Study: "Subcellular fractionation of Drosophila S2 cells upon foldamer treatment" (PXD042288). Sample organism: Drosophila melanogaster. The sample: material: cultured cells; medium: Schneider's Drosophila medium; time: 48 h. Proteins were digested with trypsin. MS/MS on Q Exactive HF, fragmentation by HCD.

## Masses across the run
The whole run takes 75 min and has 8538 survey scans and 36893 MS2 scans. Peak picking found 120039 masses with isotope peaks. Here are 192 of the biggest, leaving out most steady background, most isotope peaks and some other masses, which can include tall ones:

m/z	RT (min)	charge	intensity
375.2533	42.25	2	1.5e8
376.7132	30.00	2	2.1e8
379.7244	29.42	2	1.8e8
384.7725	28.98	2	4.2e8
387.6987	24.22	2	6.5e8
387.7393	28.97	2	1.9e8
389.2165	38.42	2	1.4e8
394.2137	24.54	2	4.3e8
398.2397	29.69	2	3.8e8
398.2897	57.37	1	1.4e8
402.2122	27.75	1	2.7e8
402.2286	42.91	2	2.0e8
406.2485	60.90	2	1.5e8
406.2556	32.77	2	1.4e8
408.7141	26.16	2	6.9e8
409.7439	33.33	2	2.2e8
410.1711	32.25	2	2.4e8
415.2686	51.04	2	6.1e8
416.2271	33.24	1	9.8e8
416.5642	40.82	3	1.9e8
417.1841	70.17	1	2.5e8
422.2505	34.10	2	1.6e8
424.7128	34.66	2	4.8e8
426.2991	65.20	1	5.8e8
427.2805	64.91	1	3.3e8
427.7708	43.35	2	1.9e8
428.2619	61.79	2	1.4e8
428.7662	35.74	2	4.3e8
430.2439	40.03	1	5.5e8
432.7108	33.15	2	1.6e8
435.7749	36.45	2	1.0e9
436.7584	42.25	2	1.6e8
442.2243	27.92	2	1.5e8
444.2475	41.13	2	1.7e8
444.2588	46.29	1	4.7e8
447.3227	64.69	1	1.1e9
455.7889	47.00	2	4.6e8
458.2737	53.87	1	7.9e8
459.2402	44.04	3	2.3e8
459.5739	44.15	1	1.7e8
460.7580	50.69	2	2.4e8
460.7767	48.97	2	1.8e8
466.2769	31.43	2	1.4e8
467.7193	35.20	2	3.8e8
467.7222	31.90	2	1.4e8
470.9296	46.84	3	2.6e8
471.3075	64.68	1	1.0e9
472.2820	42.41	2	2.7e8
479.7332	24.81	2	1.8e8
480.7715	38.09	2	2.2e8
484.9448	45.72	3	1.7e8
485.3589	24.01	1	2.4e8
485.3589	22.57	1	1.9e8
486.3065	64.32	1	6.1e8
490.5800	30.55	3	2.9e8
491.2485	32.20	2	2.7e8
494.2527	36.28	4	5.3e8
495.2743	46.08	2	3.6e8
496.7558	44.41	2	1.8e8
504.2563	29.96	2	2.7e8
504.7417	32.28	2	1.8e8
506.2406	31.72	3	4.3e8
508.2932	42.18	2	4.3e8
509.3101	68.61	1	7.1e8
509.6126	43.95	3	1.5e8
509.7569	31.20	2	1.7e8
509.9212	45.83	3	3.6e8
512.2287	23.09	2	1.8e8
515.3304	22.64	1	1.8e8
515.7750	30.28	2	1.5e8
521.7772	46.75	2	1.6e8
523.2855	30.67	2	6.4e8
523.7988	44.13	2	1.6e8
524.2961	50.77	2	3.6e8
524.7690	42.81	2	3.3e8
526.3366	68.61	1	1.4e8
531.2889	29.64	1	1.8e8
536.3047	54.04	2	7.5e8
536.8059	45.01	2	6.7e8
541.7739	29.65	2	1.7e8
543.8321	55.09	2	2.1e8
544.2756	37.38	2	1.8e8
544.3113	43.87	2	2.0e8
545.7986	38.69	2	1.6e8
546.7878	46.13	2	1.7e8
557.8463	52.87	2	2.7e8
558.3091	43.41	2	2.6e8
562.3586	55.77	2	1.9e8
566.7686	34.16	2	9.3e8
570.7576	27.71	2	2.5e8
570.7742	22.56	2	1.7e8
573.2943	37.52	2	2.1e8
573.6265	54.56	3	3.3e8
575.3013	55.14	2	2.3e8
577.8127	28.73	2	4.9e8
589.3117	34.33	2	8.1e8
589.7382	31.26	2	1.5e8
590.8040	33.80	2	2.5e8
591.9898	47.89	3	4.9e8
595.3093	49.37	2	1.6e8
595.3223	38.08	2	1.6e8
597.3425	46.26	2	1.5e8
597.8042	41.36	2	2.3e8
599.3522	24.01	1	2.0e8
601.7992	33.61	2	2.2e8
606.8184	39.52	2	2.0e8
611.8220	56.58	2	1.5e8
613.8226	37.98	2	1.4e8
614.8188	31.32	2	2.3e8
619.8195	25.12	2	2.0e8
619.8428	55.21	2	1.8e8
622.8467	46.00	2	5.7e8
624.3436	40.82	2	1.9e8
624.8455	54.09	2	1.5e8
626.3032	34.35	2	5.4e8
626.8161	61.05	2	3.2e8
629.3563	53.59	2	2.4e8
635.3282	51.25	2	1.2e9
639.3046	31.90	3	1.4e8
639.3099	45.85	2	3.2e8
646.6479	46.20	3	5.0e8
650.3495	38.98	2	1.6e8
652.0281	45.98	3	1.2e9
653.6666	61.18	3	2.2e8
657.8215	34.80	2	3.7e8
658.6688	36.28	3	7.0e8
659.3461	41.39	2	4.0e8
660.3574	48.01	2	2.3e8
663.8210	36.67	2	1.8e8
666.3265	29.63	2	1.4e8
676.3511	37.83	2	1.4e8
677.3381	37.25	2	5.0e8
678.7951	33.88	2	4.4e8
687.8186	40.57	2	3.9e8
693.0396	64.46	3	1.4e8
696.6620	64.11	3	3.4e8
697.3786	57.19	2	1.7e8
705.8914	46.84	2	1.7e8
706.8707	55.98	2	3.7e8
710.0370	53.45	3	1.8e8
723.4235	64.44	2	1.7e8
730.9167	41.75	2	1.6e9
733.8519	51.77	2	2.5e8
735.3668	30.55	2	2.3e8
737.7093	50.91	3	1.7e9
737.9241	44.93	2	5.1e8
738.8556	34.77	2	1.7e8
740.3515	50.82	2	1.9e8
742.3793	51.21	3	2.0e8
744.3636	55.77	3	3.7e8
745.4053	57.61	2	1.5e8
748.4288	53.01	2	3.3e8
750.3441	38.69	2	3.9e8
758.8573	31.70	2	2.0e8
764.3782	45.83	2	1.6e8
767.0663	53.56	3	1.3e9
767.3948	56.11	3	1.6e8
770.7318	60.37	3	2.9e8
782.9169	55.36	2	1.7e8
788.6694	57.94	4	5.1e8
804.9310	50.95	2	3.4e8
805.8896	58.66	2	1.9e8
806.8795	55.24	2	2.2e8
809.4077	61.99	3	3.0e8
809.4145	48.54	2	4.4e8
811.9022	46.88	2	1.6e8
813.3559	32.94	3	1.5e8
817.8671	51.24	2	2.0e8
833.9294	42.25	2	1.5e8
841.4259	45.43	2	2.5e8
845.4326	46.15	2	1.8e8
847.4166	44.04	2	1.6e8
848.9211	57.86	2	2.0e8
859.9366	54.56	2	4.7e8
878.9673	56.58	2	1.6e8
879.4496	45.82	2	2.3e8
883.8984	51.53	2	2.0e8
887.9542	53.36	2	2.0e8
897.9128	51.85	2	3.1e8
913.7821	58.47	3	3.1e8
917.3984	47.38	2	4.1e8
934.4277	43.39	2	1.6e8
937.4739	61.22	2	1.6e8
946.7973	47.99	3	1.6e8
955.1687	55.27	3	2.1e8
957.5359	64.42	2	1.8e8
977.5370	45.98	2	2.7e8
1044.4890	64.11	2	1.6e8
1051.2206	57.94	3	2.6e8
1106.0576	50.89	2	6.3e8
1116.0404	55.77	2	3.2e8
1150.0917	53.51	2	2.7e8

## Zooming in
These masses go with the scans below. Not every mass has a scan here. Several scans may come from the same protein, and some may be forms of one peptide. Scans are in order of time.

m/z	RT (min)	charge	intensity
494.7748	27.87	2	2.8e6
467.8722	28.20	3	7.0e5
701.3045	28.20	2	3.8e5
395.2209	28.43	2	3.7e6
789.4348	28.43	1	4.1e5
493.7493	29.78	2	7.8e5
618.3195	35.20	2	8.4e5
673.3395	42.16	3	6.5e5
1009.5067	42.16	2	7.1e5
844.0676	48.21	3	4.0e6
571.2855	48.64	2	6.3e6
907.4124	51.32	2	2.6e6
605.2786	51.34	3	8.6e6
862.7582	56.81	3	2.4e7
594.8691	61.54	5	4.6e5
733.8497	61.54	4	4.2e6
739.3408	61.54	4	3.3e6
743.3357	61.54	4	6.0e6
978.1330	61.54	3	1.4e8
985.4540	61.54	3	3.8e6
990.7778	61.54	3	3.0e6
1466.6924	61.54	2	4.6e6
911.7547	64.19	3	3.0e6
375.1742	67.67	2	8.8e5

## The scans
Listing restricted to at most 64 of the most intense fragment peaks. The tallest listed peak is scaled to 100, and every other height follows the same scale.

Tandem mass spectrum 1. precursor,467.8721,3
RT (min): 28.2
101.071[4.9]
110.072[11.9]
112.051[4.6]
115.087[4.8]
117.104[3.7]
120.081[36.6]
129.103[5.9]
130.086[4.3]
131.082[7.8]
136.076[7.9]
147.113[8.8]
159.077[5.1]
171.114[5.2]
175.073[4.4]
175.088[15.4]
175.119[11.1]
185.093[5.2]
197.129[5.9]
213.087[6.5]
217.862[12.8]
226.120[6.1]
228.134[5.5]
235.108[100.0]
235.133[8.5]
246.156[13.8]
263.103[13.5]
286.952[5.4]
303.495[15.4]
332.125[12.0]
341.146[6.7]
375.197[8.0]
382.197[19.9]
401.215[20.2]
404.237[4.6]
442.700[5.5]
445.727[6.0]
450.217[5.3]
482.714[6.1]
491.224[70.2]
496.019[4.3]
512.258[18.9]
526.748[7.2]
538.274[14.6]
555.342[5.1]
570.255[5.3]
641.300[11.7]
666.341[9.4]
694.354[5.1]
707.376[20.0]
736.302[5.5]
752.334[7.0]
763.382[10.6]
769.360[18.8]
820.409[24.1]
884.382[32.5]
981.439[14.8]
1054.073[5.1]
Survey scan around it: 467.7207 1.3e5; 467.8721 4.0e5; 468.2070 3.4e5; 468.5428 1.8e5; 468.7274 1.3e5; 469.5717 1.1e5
Annotated peaks: {"y1": 175.119, "y2": 246.156, "y3": 375.197, "y4": 512.258, "y5": 641.300, "y6": 769.360, "y7": 884.382, "y7^2": 442.700, "y8": 981.439, "y8^2": 491.224, "y9^2": 526.748, "y10^2": 570.255, "b2": 263.103, "y6-NH3": 752.334, "y8-NH3^2": 482.714, "b3-H2O": 332.125, "a2": 235.108, "internal-SA-CO": 131.082, "internal-SA": 159.077, "internal-PD-CO": 185.093, "internal-PD": 213.087, "internal-PDQ": 341.146, "immonium Q": 101.071, "immonium H": 110.072, "immonium F": 120.081}
Call: DFSAPDQEHEAR, 0.99
Protein: Probable cGMP 3',5'-cyclic phosphodiesterase subunit delta (PrBP, Q9VLJ0)

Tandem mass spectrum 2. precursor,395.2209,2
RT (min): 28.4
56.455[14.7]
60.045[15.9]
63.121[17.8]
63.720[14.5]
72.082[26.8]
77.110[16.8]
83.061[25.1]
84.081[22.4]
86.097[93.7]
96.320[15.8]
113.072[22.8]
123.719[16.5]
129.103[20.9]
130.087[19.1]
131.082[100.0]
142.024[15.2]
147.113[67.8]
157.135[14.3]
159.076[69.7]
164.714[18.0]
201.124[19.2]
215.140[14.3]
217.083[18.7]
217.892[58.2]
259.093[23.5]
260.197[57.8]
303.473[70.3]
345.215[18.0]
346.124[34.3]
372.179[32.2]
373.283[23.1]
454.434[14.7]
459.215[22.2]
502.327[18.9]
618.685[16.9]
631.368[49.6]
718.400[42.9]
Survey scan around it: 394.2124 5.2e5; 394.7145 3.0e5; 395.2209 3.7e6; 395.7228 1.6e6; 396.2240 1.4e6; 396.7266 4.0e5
Annotated peaks: {"y1": 147.113, "y2": 260.197, "y3": 373.283, "y4": 502.327, "y5": 631.368, "y6": 718.400, "b2": 159.076, "y1-H2O": 129.103, "y1-NH3": 130.087, "a2": 131.082, "internal-SE": 217.083, "internal-EE": 259.093, "internal-SEE": 346.124, "internal-EEI": 372.179, "immonium S": 60.045, "immonium K-NH3": 84.081, "immonium L/I": 86.097}
Call: ASEEILK, 0.99
Protein: Protein SET (Set, P53997)

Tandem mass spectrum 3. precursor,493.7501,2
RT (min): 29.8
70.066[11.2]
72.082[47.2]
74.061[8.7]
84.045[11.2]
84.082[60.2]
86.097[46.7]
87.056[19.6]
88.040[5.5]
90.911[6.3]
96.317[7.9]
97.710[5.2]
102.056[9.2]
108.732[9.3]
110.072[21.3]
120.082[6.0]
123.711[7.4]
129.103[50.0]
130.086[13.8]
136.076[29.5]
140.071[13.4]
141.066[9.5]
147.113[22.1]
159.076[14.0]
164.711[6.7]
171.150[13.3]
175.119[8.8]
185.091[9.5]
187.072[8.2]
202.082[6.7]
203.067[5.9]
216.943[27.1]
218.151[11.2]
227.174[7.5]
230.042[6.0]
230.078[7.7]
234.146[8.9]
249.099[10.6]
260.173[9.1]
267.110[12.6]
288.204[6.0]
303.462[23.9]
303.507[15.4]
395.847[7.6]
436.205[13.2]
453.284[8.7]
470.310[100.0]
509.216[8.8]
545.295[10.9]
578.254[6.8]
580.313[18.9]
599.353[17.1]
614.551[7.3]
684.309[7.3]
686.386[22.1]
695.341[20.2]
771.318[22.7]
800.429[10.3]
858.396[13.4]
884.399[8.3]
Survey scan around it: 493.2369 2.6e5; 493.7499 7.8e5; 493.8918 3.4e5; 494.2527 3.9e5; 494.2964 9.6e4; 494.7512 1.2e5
Annotated peaks: {"y1": 175.119, "y2": 288.204, "y4": 580.313, "y5": 695.341, "y6": 858.396, "immonium E-H2O": 84.045, "immonium K-NH3": 84.082, "immonium L/I": 86.097, "immonium D": 88.040, "immonium E": 102.056, "immonium Y": 136.076}
Call: KYDYELR, 0.99
Protein: GM13341p (Dmel\CG2100, Q9VNH2)

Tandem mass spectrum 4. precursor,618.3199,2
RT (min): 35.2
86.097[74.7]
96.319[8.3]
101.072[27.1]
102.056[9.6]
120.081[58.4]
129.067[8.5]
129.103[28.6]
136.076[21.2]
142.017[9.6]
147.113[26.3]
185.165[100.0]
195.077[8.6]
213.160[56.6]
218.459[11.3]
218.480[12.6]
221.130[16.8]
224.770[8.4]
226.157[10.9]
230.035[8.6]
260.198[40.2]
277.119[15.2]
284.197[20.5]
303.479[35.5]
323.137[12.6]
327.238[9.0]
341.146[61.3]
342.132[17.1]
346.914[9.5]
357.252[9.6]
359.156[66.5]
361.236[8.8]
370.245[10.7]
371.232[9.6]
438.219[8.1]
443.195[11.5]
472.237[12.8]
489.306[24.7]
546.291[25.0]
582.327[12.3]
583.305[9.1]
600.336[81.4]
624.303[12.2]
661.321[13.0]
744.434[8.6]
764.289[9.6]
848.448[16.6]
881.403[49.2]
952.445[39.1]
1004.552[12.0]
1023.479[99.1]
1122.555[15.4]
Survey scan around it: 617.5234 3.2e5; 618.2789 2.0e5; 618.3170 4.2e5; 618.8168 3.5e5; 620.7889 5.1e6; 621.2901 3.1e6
Annotated peaks: {"y1": 147.113, "y2": 260.198, "y5": 546.291, "y6": 661.321, "y8": 881.403, "y9": 952.445, "y10": 1023.479, "y11": 1122.555, "b2": 213.160, "b3": 284.197, "y1-H2O": 129.103, "a2": 185.165, "internal-AG-CO": 101.072, "internal-AG": 129.067, "immonium L/I": 86.097, "immonium Y": 136.076}
Call: IVAAGYDNGDLK, 0.99
Protein: IP21291p (CG14353-RA, B3DNI4)

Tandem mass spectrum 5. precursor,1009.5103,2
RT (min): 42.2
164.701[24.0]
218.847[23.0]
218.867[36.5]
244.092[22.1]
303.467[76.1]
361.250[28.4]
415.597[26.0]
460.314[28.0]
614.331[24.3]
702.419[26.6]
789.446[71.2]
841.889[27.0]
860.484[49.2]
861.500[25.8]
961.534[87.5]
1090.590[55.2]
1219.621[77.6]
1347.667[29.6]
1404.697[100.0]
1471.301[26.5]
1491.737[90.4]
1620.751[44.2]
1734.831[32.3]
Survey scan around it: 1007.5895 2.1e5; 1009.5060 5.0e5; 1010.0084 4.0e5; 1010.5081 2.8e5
Annotated peaks: {"y3": 361.250, "y4": 460.314, "y7": 702.419, "y8": 789.446, "y9": 860.484, "y10": 961.534, "y11": 1090.590, "y12": 1219.621, "y13": 1347.667, "y14": 1404.697, "y15": 1491.737, "y16": 1620.751, "y17": 1734.831, "internal-NE": 244.092}
Call: GILNESGQEETASGGQVLTK, 0.99
Protein: LP10161p (Dmel\CG17068, Q9VR80)

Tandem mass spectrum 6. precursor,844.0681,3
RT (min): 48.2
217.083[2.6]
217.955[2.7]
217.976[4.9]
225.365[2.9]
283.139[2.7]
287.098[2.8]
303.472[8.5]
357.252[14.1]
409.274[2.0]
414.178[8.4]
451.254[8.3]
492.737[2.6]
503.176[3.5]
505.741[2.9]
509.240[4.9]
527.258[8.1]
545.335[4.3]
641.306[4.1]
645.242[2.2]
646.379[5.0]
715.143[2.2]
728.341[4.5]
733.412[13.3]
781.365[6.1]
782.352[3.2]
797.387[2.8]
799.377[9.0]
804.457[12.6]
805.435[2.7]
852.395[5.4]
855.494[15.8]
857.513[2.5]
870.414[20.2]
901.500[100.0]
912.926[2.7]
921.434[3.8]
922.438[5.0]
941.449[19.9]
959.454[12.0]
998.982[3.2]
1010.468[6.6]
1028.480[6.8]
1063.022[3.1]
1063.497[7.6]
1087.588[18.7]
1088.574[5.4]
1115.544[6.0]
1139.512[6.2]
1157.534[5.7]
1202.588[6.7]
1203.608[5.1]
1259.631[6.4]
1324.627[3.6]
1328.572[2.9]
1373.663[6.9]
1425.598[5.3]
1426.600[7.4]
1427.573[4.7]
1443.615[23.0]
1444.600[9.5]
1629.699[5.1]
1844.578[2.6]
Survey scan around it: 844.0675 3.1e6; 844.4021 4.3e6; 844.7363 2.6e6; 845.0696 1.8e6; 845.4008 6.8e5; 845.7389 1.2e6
Annotated peaks: {"y3": 357.252, "y5": 545.335, "y6": 646.379, "y7": 733.412, "y8": 804.457, "y9": 901.500, "y9^2": 451.254, "y10": 1087.588, "y12": 1259.631, "y13": 1373.663, "b3": 414.178, "b4": 527.258, "b5": 641.306, "b6": 728.341, "b7": 799.377, "b8": 870.414, "b9": 941.449, "b10": 1028.480, "b11": 1157.534, "b13": 1328.572, "b14": 1443.615, "b15": 1629.699, "b7-H2O": 781.365, "b7-NH3": 782.352, "b8-H2O": 852.395, "b10-H2O": 1010.468, "b10-H2O^2": 505.741, "b11-H2O": 1139.512, "b14-H2O": 1425.598, "b14-NH3": 1426.600, "internal-SE": 217.083, "internal-NGD": 287.098}
Call: EFHLNSAAASENGDWPASTSTPIK, 0.99
Protein: Protein SET (Set, P53997)

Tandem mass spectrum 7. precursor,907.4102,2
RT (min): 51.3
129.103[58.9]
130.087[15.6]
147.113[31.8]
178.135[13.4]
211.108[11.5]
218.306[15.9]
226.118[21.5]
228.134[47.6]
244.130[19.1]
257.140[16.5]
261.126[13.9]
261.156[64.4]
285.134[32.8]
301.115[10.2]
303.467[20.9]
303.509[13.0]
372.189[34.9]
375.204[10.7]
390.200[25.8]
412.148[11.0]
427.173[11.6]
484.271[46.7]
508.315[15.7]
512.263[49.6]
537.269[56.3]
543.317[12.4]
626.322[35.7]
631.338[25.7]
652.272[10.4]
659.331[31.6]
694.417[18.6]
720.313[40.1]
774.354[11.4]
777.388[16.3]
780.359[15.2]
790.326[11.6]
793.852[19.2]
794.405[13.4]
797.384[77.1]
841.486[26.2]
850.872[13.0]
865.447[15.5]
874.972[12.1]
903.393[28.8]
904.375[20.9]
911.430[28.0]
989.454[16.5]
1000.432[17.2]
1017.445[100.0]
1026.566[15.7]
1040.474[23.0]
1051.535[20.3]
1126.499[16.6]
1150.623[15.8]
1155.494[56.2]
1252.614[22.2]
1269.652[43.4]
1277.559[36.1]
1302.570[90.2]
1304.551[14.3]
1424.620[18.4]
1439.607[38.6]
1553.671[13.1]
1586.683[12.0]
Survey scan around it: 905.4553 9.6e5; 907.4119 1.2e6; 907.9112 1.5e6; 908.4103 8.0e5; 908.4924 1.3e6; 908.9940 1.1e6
Annotated peaks: {"y1": 147.113, "y2": 261.156, "y3": 390.200, "y4": 537.269, "y6": 797.384, "y7": 911.430, "y8": 1040.474, "y9": 1155.494, "y10": 1302.570, "y11": 1439.607, "y11^2": 720.313, "y12": 1586.683, "y12^2": 793.852, "y13^2": 850.872, "b2": 228.134, "b3": 375.204, "b4": 512.263, "b5": 659.331, "b6": 774.354, "b7": 903.393, "b8": 1017.445, "b10": 1277.559, "b11": 1424.620, "b12": 1553.671, "y1-H2O": 129.103, "y1-NH3": 130.087, "y2-NH3": 244.130, "y3-H2O": 372.189, "y6-NH3": 780.359, "b2-NH3": 211.108, "b8-NH3": 1000.432, "a4": 484.271, "a5": 631.338, "a8": 989.454, "internal-FH-CO": 257.140, "internal-PY": 261.126, "internal-FH": 285.134}
Call: INFHFDENPYFENK, 0.99
Protein: Protein SET (Set, P53997)

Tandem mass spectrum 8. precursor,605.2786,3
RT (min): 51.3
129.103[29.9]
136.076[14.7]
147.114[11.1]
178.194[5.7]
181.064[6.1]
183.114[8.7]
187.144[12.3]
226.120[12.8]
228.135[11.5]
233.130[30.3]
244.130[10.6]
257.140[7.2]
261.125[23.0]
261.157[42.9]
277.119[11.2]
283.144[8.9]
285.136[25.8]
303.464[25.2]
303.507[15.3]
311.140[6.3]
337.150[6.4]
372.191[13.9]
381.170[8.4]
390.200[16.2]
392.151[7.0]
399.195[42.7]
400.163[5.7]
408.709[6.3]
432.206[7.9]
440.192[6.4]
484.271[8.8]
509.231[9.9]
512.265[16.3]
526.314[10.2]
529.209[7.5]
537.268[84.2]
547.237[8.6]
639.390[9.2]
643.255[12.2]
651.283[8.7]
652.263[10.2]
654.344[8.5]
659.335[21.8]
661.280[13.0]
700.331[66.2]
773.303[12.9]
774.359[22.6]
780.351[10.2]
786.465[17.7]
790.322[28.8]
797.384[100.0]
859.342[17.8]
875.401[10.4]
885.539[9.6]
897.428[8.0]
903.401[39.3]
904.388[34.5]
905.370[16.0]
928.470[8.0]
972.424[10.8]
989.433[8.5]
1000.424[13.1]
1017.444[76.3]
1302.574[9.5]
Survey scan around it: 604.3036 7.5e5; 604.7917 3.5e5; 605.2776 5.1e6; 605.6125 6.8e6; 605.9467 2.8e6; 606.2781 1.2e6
The same neutral mass as scan 7, in a different charge state and at about the same time. Shared peaks include that scan's b7, b8, y1, y2, y3, y4, y6 and y10.
Annotated peaks: {"y1": 147.114, "y2": 261.157, "y3": 390.200, "y4": 537.268, "y5": 700.331, "y6": 797.384, "y6^2": 399.195, "y10": 1302.574, "b2": 228.135, "b4": 512.265, "b5": 659.335, "b6": 774.359, "b7": 903.401, "b8": 1017.444, "b8^2": 509.231, "y1-H2O": 129.103, "y2-NH3": 244.130, "y3-H2O": 372.191, "y6-NH3": 780.351, "b8-NH3": 1000.424, "a4": 484.271, "a7": 875.401, "internal-PY-CO": 233.130, "internal-FH-CO": 257.140, "internal-PY": 261.125, "internal-FE": 277.119, "internal-YF-CO": 283.144, "internal-FH": 285.136, "internal-YF": 311.140, "internal-HFD": 400.163, "internal-FHF": 432.206, "internal-HFDE": 529.209, "internal-PYFEN": 651.283, "immonium Y": 136.076}
Call: INFHFDENPYFENK, 0.99
Protein: Protein SET (Set, P53997)

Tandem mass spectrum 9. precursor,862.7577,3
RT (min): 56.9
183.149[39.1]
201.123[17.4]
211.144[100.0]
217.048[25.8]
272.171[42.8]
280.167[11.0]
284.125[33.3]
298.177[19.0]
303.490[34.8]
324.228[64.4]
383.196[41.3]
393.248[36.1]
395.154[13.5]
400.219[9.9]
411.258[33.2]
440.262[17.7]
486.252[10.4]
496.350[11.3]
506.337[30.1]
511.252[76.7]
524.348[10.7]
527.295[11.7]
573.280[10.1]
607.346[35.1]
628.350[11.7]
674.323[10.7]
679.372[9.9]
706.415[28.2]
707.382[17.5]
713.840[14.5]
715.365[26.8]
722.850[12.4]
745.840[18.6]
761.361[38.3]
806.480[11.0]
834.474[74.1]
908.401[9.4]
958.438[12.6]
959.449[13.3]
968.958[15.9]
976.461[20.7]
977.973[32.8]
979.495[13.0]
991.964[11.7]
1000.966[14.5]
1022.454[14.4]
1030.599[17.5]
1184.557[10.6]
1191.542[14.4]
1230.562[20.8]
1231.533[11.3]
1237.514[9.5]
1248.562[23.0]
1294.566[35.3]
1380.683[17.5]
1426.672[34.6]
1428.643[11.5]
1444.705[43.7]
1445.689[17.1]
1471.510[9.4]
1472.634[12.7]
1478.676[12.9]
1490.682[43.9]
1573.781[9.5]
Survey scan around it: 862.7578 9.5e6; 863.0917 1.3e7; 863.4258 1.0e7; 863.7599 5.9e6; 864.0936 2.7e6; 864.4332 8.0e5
Annotated peaks: no assignments
Call: not identified

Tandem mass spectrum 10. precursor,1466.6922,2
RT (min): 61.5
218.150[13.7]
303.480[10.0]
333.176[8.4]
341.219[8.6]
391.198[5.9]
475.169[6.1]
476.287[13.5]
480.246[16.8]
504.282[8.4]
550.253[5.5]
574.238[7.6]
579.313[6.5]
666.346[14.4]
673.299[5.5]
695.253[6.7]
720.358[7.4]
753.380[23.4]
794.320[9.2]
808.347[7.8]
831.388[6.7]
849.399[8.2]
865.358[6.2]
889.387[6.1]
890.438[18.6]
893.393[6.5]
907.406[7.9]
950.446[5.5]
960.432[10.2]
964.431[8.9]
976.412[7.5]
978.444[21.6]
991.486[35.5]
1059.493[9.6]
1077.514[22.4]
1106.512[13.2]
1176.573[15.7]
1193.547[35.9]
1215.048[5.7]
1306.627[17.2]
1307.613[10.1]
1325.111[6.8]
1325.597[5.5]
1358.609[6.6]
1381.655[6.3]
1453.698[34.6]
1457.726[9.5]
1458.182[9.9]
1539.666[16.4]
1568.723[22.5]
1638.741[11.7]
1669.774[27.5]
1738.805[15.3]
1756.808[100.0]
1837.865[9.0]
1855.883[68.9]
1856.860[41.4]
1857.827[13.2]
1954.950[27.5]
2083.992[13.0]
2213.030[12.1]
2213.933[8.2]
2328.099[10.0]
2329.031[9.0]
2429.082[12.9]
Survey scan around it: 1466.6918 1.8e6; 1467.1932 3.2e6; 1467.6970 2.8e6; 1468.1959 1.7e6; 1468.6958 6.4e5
Annotated peaks: {"y2": 218.150, "y3": 333.176, "y4": 480.246, "y5": 579.313, "y6": 666.346, "y7": 753.380, "y8": 890.438, "y9": 991.486, "y10": 1106.512, "y11": 1193.547, "y12": 1306.627, "y13": 1453.698, "y14": 1568.723, "y15": 1669.774, "y16": 1756.808, "y17": 1855.883, "y18": 1954.950, "y19": 2083.992, "y20": 2213.030, "y22": 2429.082, "y22^2": 1215.048, "y24^2": 1325.111, "y25^2": 1381.655, "b4": 341.219, "b5": 504.282, "b7": 720.358, "b8": 849.399, "b9": 978.444, "b10": 1077.514, "b11": 1176.573, "y16-H2O": 1738.805, "y17-H2O": 1837.865, "b8-H2O": 831.388, "b9-H2O": 960.432, "b10-H2O": 1059.493, "a5": 476.287, "a9": 950.446, "p-NH3^2": 1458.182, "internal-TDEE": 475.169}
Call: GILGYTDEEVVSTDFLSDTHSSVFDAK, 0.99
Protein: Glyceraldehyde-3-phosphate dehydrogenase 2 (Gapdh2, P07487)

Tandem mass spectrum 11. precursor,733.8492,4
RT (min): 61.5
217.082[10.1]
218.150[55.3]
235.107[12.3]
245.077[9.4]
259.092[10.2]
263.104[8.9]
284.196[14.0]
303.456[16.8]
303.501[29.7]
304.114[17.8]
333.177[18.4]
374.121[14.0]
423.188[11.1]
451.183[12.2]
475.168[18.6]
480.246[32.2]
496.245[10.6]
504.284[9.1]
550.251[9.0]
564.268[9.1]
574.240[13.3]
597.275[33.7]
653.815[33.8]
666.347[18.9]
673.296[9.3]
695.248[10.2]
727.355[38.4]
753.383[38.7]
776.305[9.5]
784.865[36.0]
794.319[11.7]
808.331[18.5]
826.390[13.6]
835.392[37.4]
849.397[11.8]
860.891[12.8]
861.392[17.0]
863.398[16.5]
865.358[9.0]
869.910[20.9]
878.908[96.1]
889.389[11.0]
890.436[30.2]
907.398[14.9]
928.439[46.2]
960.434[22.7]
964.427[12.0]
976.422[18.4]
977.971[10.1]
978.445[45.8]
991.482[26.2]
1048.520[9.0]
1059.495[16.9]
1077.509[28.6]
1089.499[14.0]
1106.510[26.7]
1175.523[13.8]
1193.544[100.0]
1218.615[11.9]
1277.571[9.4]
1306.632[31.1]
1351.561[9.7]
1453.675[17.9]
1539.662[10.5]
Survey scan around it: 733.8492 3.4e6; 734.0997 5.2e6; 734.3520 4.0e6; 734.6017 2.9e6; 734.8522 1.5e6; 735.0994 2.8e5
The same neutral mass as scan 10, at another charge and at about the same time. The peaks in common include scan 10's y4, y6, y7, y8, y9, y10, y11 and y12.
Annotated peaks: {"y2": 218.150, "y3": 333.177, "y4": 480.246, "y6": 666.347, "y7": 753.383, "y8": 890.436, "y9": 991.482, "y9^2": 496.245, "y10": 1106.510, "y11": 1193.544, "y11^2": 597.275, "y12": 1306.632, "y12^2": 653.815, "y13^2": 727.355, "y14^2": 784.865, "y15^2": 835.392, "y16^2": 878.908, "y17^2": 928.439, "y18^2": 977.971, "b3": 284.196, "b5": 504.284, "b8": 849.397, "b9": 978.445, "b10": 1077.509, "y10-NH3": 1089.499, "y11-H2O": 1175.523, "y15-H2O^2": 826.390, "y16-H2O^2": 869.910, "b9-H2O": 960.434, "b10-H2O": 1059.495, "internal-TD": 217.082, "internal-DF-CO": 235.107, "internal-DE": 245.077, "internal-EE": 259.092, "internal-DF": 263.104, "internal-STD": 304.114, "internal-DEE": 374.121, "internal-STDF": 451.183, "internal-TDEE": 475.168}
Call: GILGYTDEEVVSTDFLSDTHSSVFDAK, 0.99
Protein: Glyceraldehyde-3-phosphate dehydrogenase 2 (Gapdh2, P07487)

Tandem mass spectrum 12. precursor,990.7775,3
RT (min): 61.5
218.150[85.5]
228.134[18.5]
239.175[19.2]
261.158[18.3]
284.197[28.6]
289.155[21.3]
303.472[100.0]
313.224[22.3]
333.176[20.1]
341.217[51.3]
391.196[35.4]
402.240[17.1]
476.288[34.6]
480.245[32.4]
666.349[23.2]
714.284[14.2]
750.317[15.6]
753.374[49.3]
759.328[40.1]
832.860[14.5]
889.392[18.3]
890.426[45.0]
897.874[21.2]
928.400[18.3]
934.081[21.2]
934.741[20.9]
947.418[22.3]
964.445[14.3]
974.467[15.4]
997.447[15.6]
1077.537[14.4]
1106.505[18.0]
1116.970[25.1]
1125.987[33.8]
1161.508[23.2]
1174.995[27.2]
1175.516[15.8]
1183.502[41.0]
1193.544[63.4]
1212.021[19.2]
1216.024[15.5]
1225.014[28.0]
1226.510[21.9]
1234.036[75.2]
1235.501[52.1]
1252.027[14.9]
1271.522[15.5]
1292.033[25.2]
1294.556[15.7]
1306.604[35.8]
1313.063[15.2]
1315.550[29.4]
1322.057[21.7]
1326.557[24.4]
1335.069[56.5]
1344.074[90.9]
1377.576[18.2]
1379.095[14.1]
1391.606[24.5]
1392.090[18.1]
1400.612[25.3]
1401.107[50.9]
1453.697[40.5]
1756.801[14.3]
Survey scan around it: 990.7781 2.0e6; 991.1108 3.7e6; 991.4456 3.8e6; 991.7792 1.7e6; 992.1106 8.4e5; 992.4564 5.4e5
Compared with scan 10, this peptide measures about 37.94 Da heavier. Shared peaks include scan 10's y4, y6, y7, y8, y10, y11, y12 and y13. Moved by the same mass, divided by the ion's charge: that scan's y22^2 to 1234.036, y24^2 to 1344.074, y25^2 to 1400.612.
Annotated peaks: {"y2": 218.150, "y3": 333.176, "y4": 480.245, "y6": 666.349, "y7": 753.374, "y8": 890.426, "y10": 1106.505, "y11": 1193.544, "y12": 1306.604, "y13": 1453.697, "y16^2": 897.874, "y17^2": 947.418, "y20^2": 1125.987, "y21^2": 1183.502, "y22^2": 1234.036, "y23^2": 1315.550, "y24^2": 1344.074, "y25^2": 1400.612, "y25^3": 934.081, "b3": 284.197, "b4": 341.217, "y9-NH3": 974.467, "y11-H2O": 1175.516, "y20-H2O^2": 1116.970, "y21-NH3^2": 1174.995, "y22-H2O^2": 1225.014, "y24-H2O^2": 1335.069, "y25-H2O^2": 1391.606, "y25-NH3^2": 1392.090, "a4": 313.224, "internal-FL": 261.158, "y25^2 isotope": 1401.107}
Call: GILGYTDEEVVSTDFLSDTHSSVFDAK with a calcium ion in place of two protons (+37.947 Da) (unlocalised), 0.90
Protein: Glyceraldehyde-3-phosphate dehydrogenase 2 (Gapdh2, P07487)

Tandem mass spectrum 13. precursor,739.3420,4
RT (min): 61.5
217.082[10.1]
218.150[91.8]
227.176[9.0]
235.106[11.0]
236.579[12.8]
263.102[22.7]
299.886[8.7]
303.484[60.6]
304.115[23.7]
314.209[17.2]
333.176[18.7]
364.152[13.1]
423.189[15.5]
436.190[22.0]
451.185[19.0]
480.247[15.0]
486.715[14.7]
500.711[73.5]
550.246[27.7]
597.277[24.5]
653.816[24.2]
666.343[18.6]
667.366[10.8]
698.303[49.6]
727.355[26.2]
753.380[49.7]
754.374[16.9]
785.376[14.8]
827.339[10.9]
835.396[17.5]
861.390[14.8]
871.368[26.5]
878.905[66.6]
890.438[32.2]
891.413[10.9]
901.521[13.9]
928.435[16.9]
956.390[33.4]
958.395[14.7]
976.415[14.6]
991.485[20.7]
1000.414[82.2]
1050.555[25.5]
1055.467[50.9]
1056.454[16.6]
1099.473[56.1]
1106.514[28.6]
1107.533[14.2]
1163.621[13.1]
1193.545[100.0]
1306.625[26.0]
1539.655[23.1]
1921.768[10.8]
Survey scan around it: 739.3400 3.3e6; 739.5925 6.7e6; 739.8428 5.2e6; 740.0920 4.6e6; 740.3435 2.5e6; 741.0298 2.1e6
Compared with scan 10, this peptide measures about 21.97 Da heavier. Shared peaks include scan 10's y4, y6, y7, y8, y9, y10, y11 and y12. Shifted by that mass: that scan's b8 to 871.368, b9 to 1000.414, b10 to 1099.473.
Annotated peaks: {"y2": 218.150, "y3": 333.176, "y4": 480.247, "y6": 666.343, "y7": 753.380, "y8": 890.438, "y9": 991.485, "y10": 1106.514, "y11": 1193.545, "y11^2": 597.277, "y12": 1306.625, "y12^2": 653.816, "y13^2": 727.355, "y15^2": 835.396, "y16^2": 878.905, "y17^2": 928.435, "b8": 871.368, "b9": 1000.414, "b10": 1099.473, "internal-TD": 217.082, "internal-IL": 227.176, "internal-DF-CO": 235.106, "internal-DF": 263.102, "internal-STD": 304.115, "internal-TDF": 364.152, "internal-STDF": 451.185}
Call: GILGYTDEEVVSTDFLSDTHSSVFDAK with a sodium ion in place of a proton (+21.982 Da); the site is not settled, 0.90
Protein: Glyceraldehyde-3-phosphate dehydrogenase 2 (Gapdh2, P07487)

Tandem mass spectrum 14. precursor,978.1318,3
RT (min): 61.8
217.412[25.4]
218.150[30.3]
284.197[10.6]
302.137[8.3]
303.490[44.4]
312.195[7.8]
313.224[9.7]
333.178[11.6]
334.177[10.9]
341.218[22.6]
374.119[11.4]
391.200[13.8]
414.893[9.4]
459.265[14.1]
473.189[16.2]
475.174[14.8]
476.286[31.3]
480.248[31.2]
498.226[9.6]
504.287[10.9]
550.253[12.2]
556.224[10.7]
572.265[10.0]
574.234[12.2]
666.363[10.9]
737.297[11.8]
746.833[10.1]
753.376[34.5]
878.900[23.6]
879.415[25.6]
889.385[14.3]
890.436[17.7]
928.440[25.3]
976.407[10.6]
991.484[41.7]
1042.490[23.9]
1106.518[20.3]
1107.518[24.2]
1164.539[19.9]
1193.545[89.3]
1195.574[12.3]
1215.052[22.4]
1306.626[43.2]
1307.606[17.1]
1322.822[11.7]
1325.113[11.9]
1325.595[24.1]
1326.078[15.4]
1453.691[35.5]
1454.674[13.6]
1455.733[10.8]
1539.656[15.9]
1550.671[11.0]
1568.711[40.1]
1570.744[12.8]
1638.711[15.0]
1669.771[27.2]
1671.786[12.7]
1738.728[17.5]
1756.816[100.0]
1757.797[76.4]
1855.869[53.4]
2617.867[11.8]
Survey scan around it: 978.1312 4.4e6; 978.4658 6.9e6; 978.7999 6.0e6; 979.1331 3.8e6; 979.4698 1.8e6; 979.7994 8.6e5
The same neutral mass as scan 10, at another charge and at about the same time. The peaks in common include scan 10's y12, y13, y14, y15, y16, y17, y22^2 and y24^2.
Annotated peaks: {"y2": 218.150, "y3": 333.178, "y4": 480.248, "y7": 753.376, "y8": 890.436, "y9": 991.484, "y10": 1106.518, "y11": 1193.545, "y12": 1306.626, "y13": 1453.691, "y14": 1568.711, "y15": 1669.771, "y16": 1756.816, "y16^2": 878.900, "y17": 1855.869, "y17^2": 928.440, "y19^2": 1042.490, "y21^2": 1164.539, "y22^2": 1215.052, "y24^2": 1325.113, "b3": 284.197, "b4": 341.218, "b5": 504.287, "a4": 313.224, "a5": 476.286, "internal-LGY": 334.177, "internal-DEE": 374.119, "internal-DEEV": 473.189, "y10 isotope": 1107.518}
Call: GILGYTDEEVVSTDFLSDTHSSVFDAK, 0.99
Protein: Glyceraldehyde-3-phosphate dehydrogenase 2 (Gapdh2, P07487)

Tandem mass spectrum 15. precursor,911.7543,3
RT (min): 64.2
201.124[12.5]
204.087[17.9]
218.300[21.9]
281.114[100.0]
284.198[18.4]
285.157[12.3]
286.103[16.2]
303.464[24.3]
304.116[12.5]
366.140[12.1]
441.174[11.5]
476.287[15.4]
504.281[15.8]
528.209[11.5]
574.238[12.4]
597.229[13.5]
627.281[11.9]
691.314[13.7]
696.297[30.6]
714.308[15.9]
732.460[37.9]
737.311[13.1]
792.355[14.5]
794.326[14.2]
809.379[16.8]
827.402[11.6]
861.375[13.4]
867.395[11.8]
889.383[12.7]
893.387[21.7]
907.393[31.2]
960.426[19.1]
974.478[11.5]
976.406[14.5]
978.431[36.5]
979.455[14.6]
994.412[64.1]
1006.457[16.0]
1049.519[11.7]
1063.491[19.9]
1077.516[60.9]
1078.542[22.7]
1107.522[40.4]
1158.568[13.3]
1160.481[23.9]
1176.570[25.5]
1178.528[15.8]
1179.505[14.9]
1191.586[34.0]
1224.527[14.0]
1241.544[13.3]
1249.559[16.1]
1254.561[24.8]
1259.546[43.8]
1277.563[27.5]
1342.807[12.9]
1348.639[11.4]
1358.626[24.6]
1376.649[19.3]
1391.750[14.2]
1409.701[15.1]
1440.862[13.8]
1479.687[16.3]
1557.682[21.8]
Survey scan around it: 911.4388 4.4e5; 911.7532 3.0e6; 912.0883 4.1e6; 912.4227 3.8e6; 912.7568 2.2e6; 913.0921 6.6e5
Compared with scan 11, this peptide measures about 199.13 Da lighter. The peaks in common include that scan's b3, b5, b9 and b10. Shifted by that mass: that scan's y4 to 281.114 (y2 here), y8 to 691.314 (y6 here), y9 to 792.355 (y7 here), y10 to 907.393 (y8 here), y11 to 994.412 (y9 here).
Annotated peaks: {"y2": 281.114, "y6": 691.314, "y7": 792.355, "y8": 907.393, "y9": 994.412, "y11": 1254.561, "y14": 1557.682, "b3": 284.198, "b5": 504.281, "b9": 978.431, "b10": 1077.516, "b11": 1176.570, "b14": 1479.687, "y8-H2O": 889.383, "y9-H2O": 976.406, "b9-H2O": 960.426, "b11-H2O": 1158.568, "a5": 476.287, "a10": 1049.519, "internal-STD-H2O": 286.103, "internal-STD": 304.116, "internal-SDTH": 441.174}
Call: GILGYTDEEVVSTDFLSDTHSSVFD, 0.90
Protein: Glyceraldehyde-3-phosphate dehydrogenase 2 (Gapdh2, P07487)

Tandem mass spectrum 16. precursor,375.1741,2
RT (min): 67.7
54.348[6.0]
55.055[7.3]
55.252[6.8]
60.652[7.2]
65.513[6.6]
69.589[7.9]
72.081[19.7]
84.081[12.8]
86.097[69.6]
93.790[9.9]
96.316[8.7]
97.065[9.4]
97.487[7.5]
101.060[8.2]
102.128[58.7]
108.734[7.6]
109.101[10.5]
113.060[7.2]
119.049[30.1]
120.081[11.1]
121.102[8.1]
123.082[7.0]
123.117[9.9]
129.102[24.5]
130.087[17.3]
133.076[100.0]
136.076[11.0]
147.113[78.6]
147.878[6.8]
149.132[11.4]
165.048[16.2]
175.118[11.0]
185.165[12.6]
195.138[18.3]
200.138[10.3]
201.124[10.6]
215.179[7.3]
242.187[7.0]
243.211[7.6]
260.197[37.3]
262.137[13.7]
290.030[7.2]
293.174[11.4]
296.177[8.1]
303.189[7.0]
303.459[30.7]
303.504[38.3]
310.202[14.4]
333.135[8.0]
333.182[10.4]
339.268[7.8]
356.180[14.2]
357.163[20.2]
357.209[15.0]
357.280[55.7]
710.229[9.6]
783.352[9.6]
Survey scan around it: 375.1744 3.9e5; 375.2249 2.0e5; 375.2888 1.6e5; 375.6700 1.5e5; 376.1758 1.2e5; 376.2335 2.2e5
Annotated peaks: no assignments
Call: none found

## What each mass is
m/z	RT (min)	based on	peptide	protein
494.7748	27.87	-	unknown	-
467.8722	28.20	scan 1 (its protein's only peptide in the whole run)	DFSAPDQEHEAR	PrBP (rests on one peptide)
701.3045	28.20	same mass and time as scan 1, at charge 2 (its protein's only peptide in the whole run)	DFSAPDQEHEAR	PrBP (rests on one peptide)
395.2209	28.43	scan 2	ASEEILK	Set
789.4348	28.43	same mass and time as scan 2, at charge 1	ASEEILK	Set
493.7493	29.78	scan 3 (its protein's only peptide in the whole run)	KYDYELR	GM13341p (Q9VNH2) (rests on one peptide)
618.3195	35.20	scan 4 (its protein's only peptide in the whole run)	IVAAGYDNGDLK	IP21291p (B3DNI4) (rests on one peptide)
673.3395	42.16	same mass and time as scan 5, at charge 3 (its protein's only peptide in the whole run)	GILNESGQEETASGGQVLTK	LP10161p (Q9VR80) (rests on one peptide)
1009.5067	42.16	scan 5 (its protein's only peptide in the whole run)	GILNESGQEETASGGQVLTK	LP10161p (Q9VR80) (rests on one peptide)
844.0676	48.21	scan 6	EFHLNSAAASENGDWPASTSTPIK	Set
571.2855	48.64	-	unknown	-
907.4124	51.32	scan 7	INFHFDENPYFENK	Set
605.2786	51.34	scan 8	INFHFDENPYFENK	Set
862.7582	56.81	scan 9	unknown	-
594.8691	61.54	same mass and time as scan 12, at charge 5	GILGYTDEEVVSTDFLSDTHSSVFDAK with a calcium ion in place of two protons (+37.947 Da) (unlocalised)	Gapdh2
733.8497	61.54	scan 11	GILGYTDEEVVSTDFLSDTHSSVFDAK	Gapdh2
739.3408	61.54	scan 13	GILGYTDEEVVSTDFLSDTHSSVFDAK plus a sodium ion in place of a proton (+21.982 Da), site not determined	Gapdh2
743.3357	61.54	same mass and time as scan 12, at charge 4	GILGYTDEEVVSTDFLSDTHSSVFDAK + a calcium ion in place of two protons (+37.947 Da) (site open)	Gapdh2
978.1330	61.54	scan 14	GILGYTDEEVVSTDFLSDTHSSVFDAK	Gapdh2
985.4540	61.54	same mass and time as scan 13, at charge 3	GILGYTDEEVVSTDFLSDTHSSVFDAK + a sodium ion in place of a proton (+21.982 Da) (site open)	Gapdh2
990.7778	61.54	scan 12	GILGYTDEEVVSTDFLSDTHSSVFDAK and a calcium ion in place of two protons (+37.947 Da), position not fixed by the fragments	Gapdh2
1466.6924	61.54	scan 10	GILGYTDEEVVSTDFLSDTHSSVFDAK	Gapdh2
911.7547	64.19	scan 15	GILGYTDEEVVSTDFLSDTHSSVFD	Gapdh2
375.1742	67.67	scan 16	unknown	-

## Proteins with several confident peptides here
- Scans 2, 6, 7 and 8: 3 peptides of Protein SET (Set, P53997). These scans cover residues 50-56, 125-138 and 143-166 of its 269 residues.
- Scans 10, 11, 12, 13, 14 and 15: 2 peptides of Glyceraldehyde-3-phosphate dehydrogenase 2 (Gapdh2, P07487). These scans cover residues 269-295 of its 332 residues.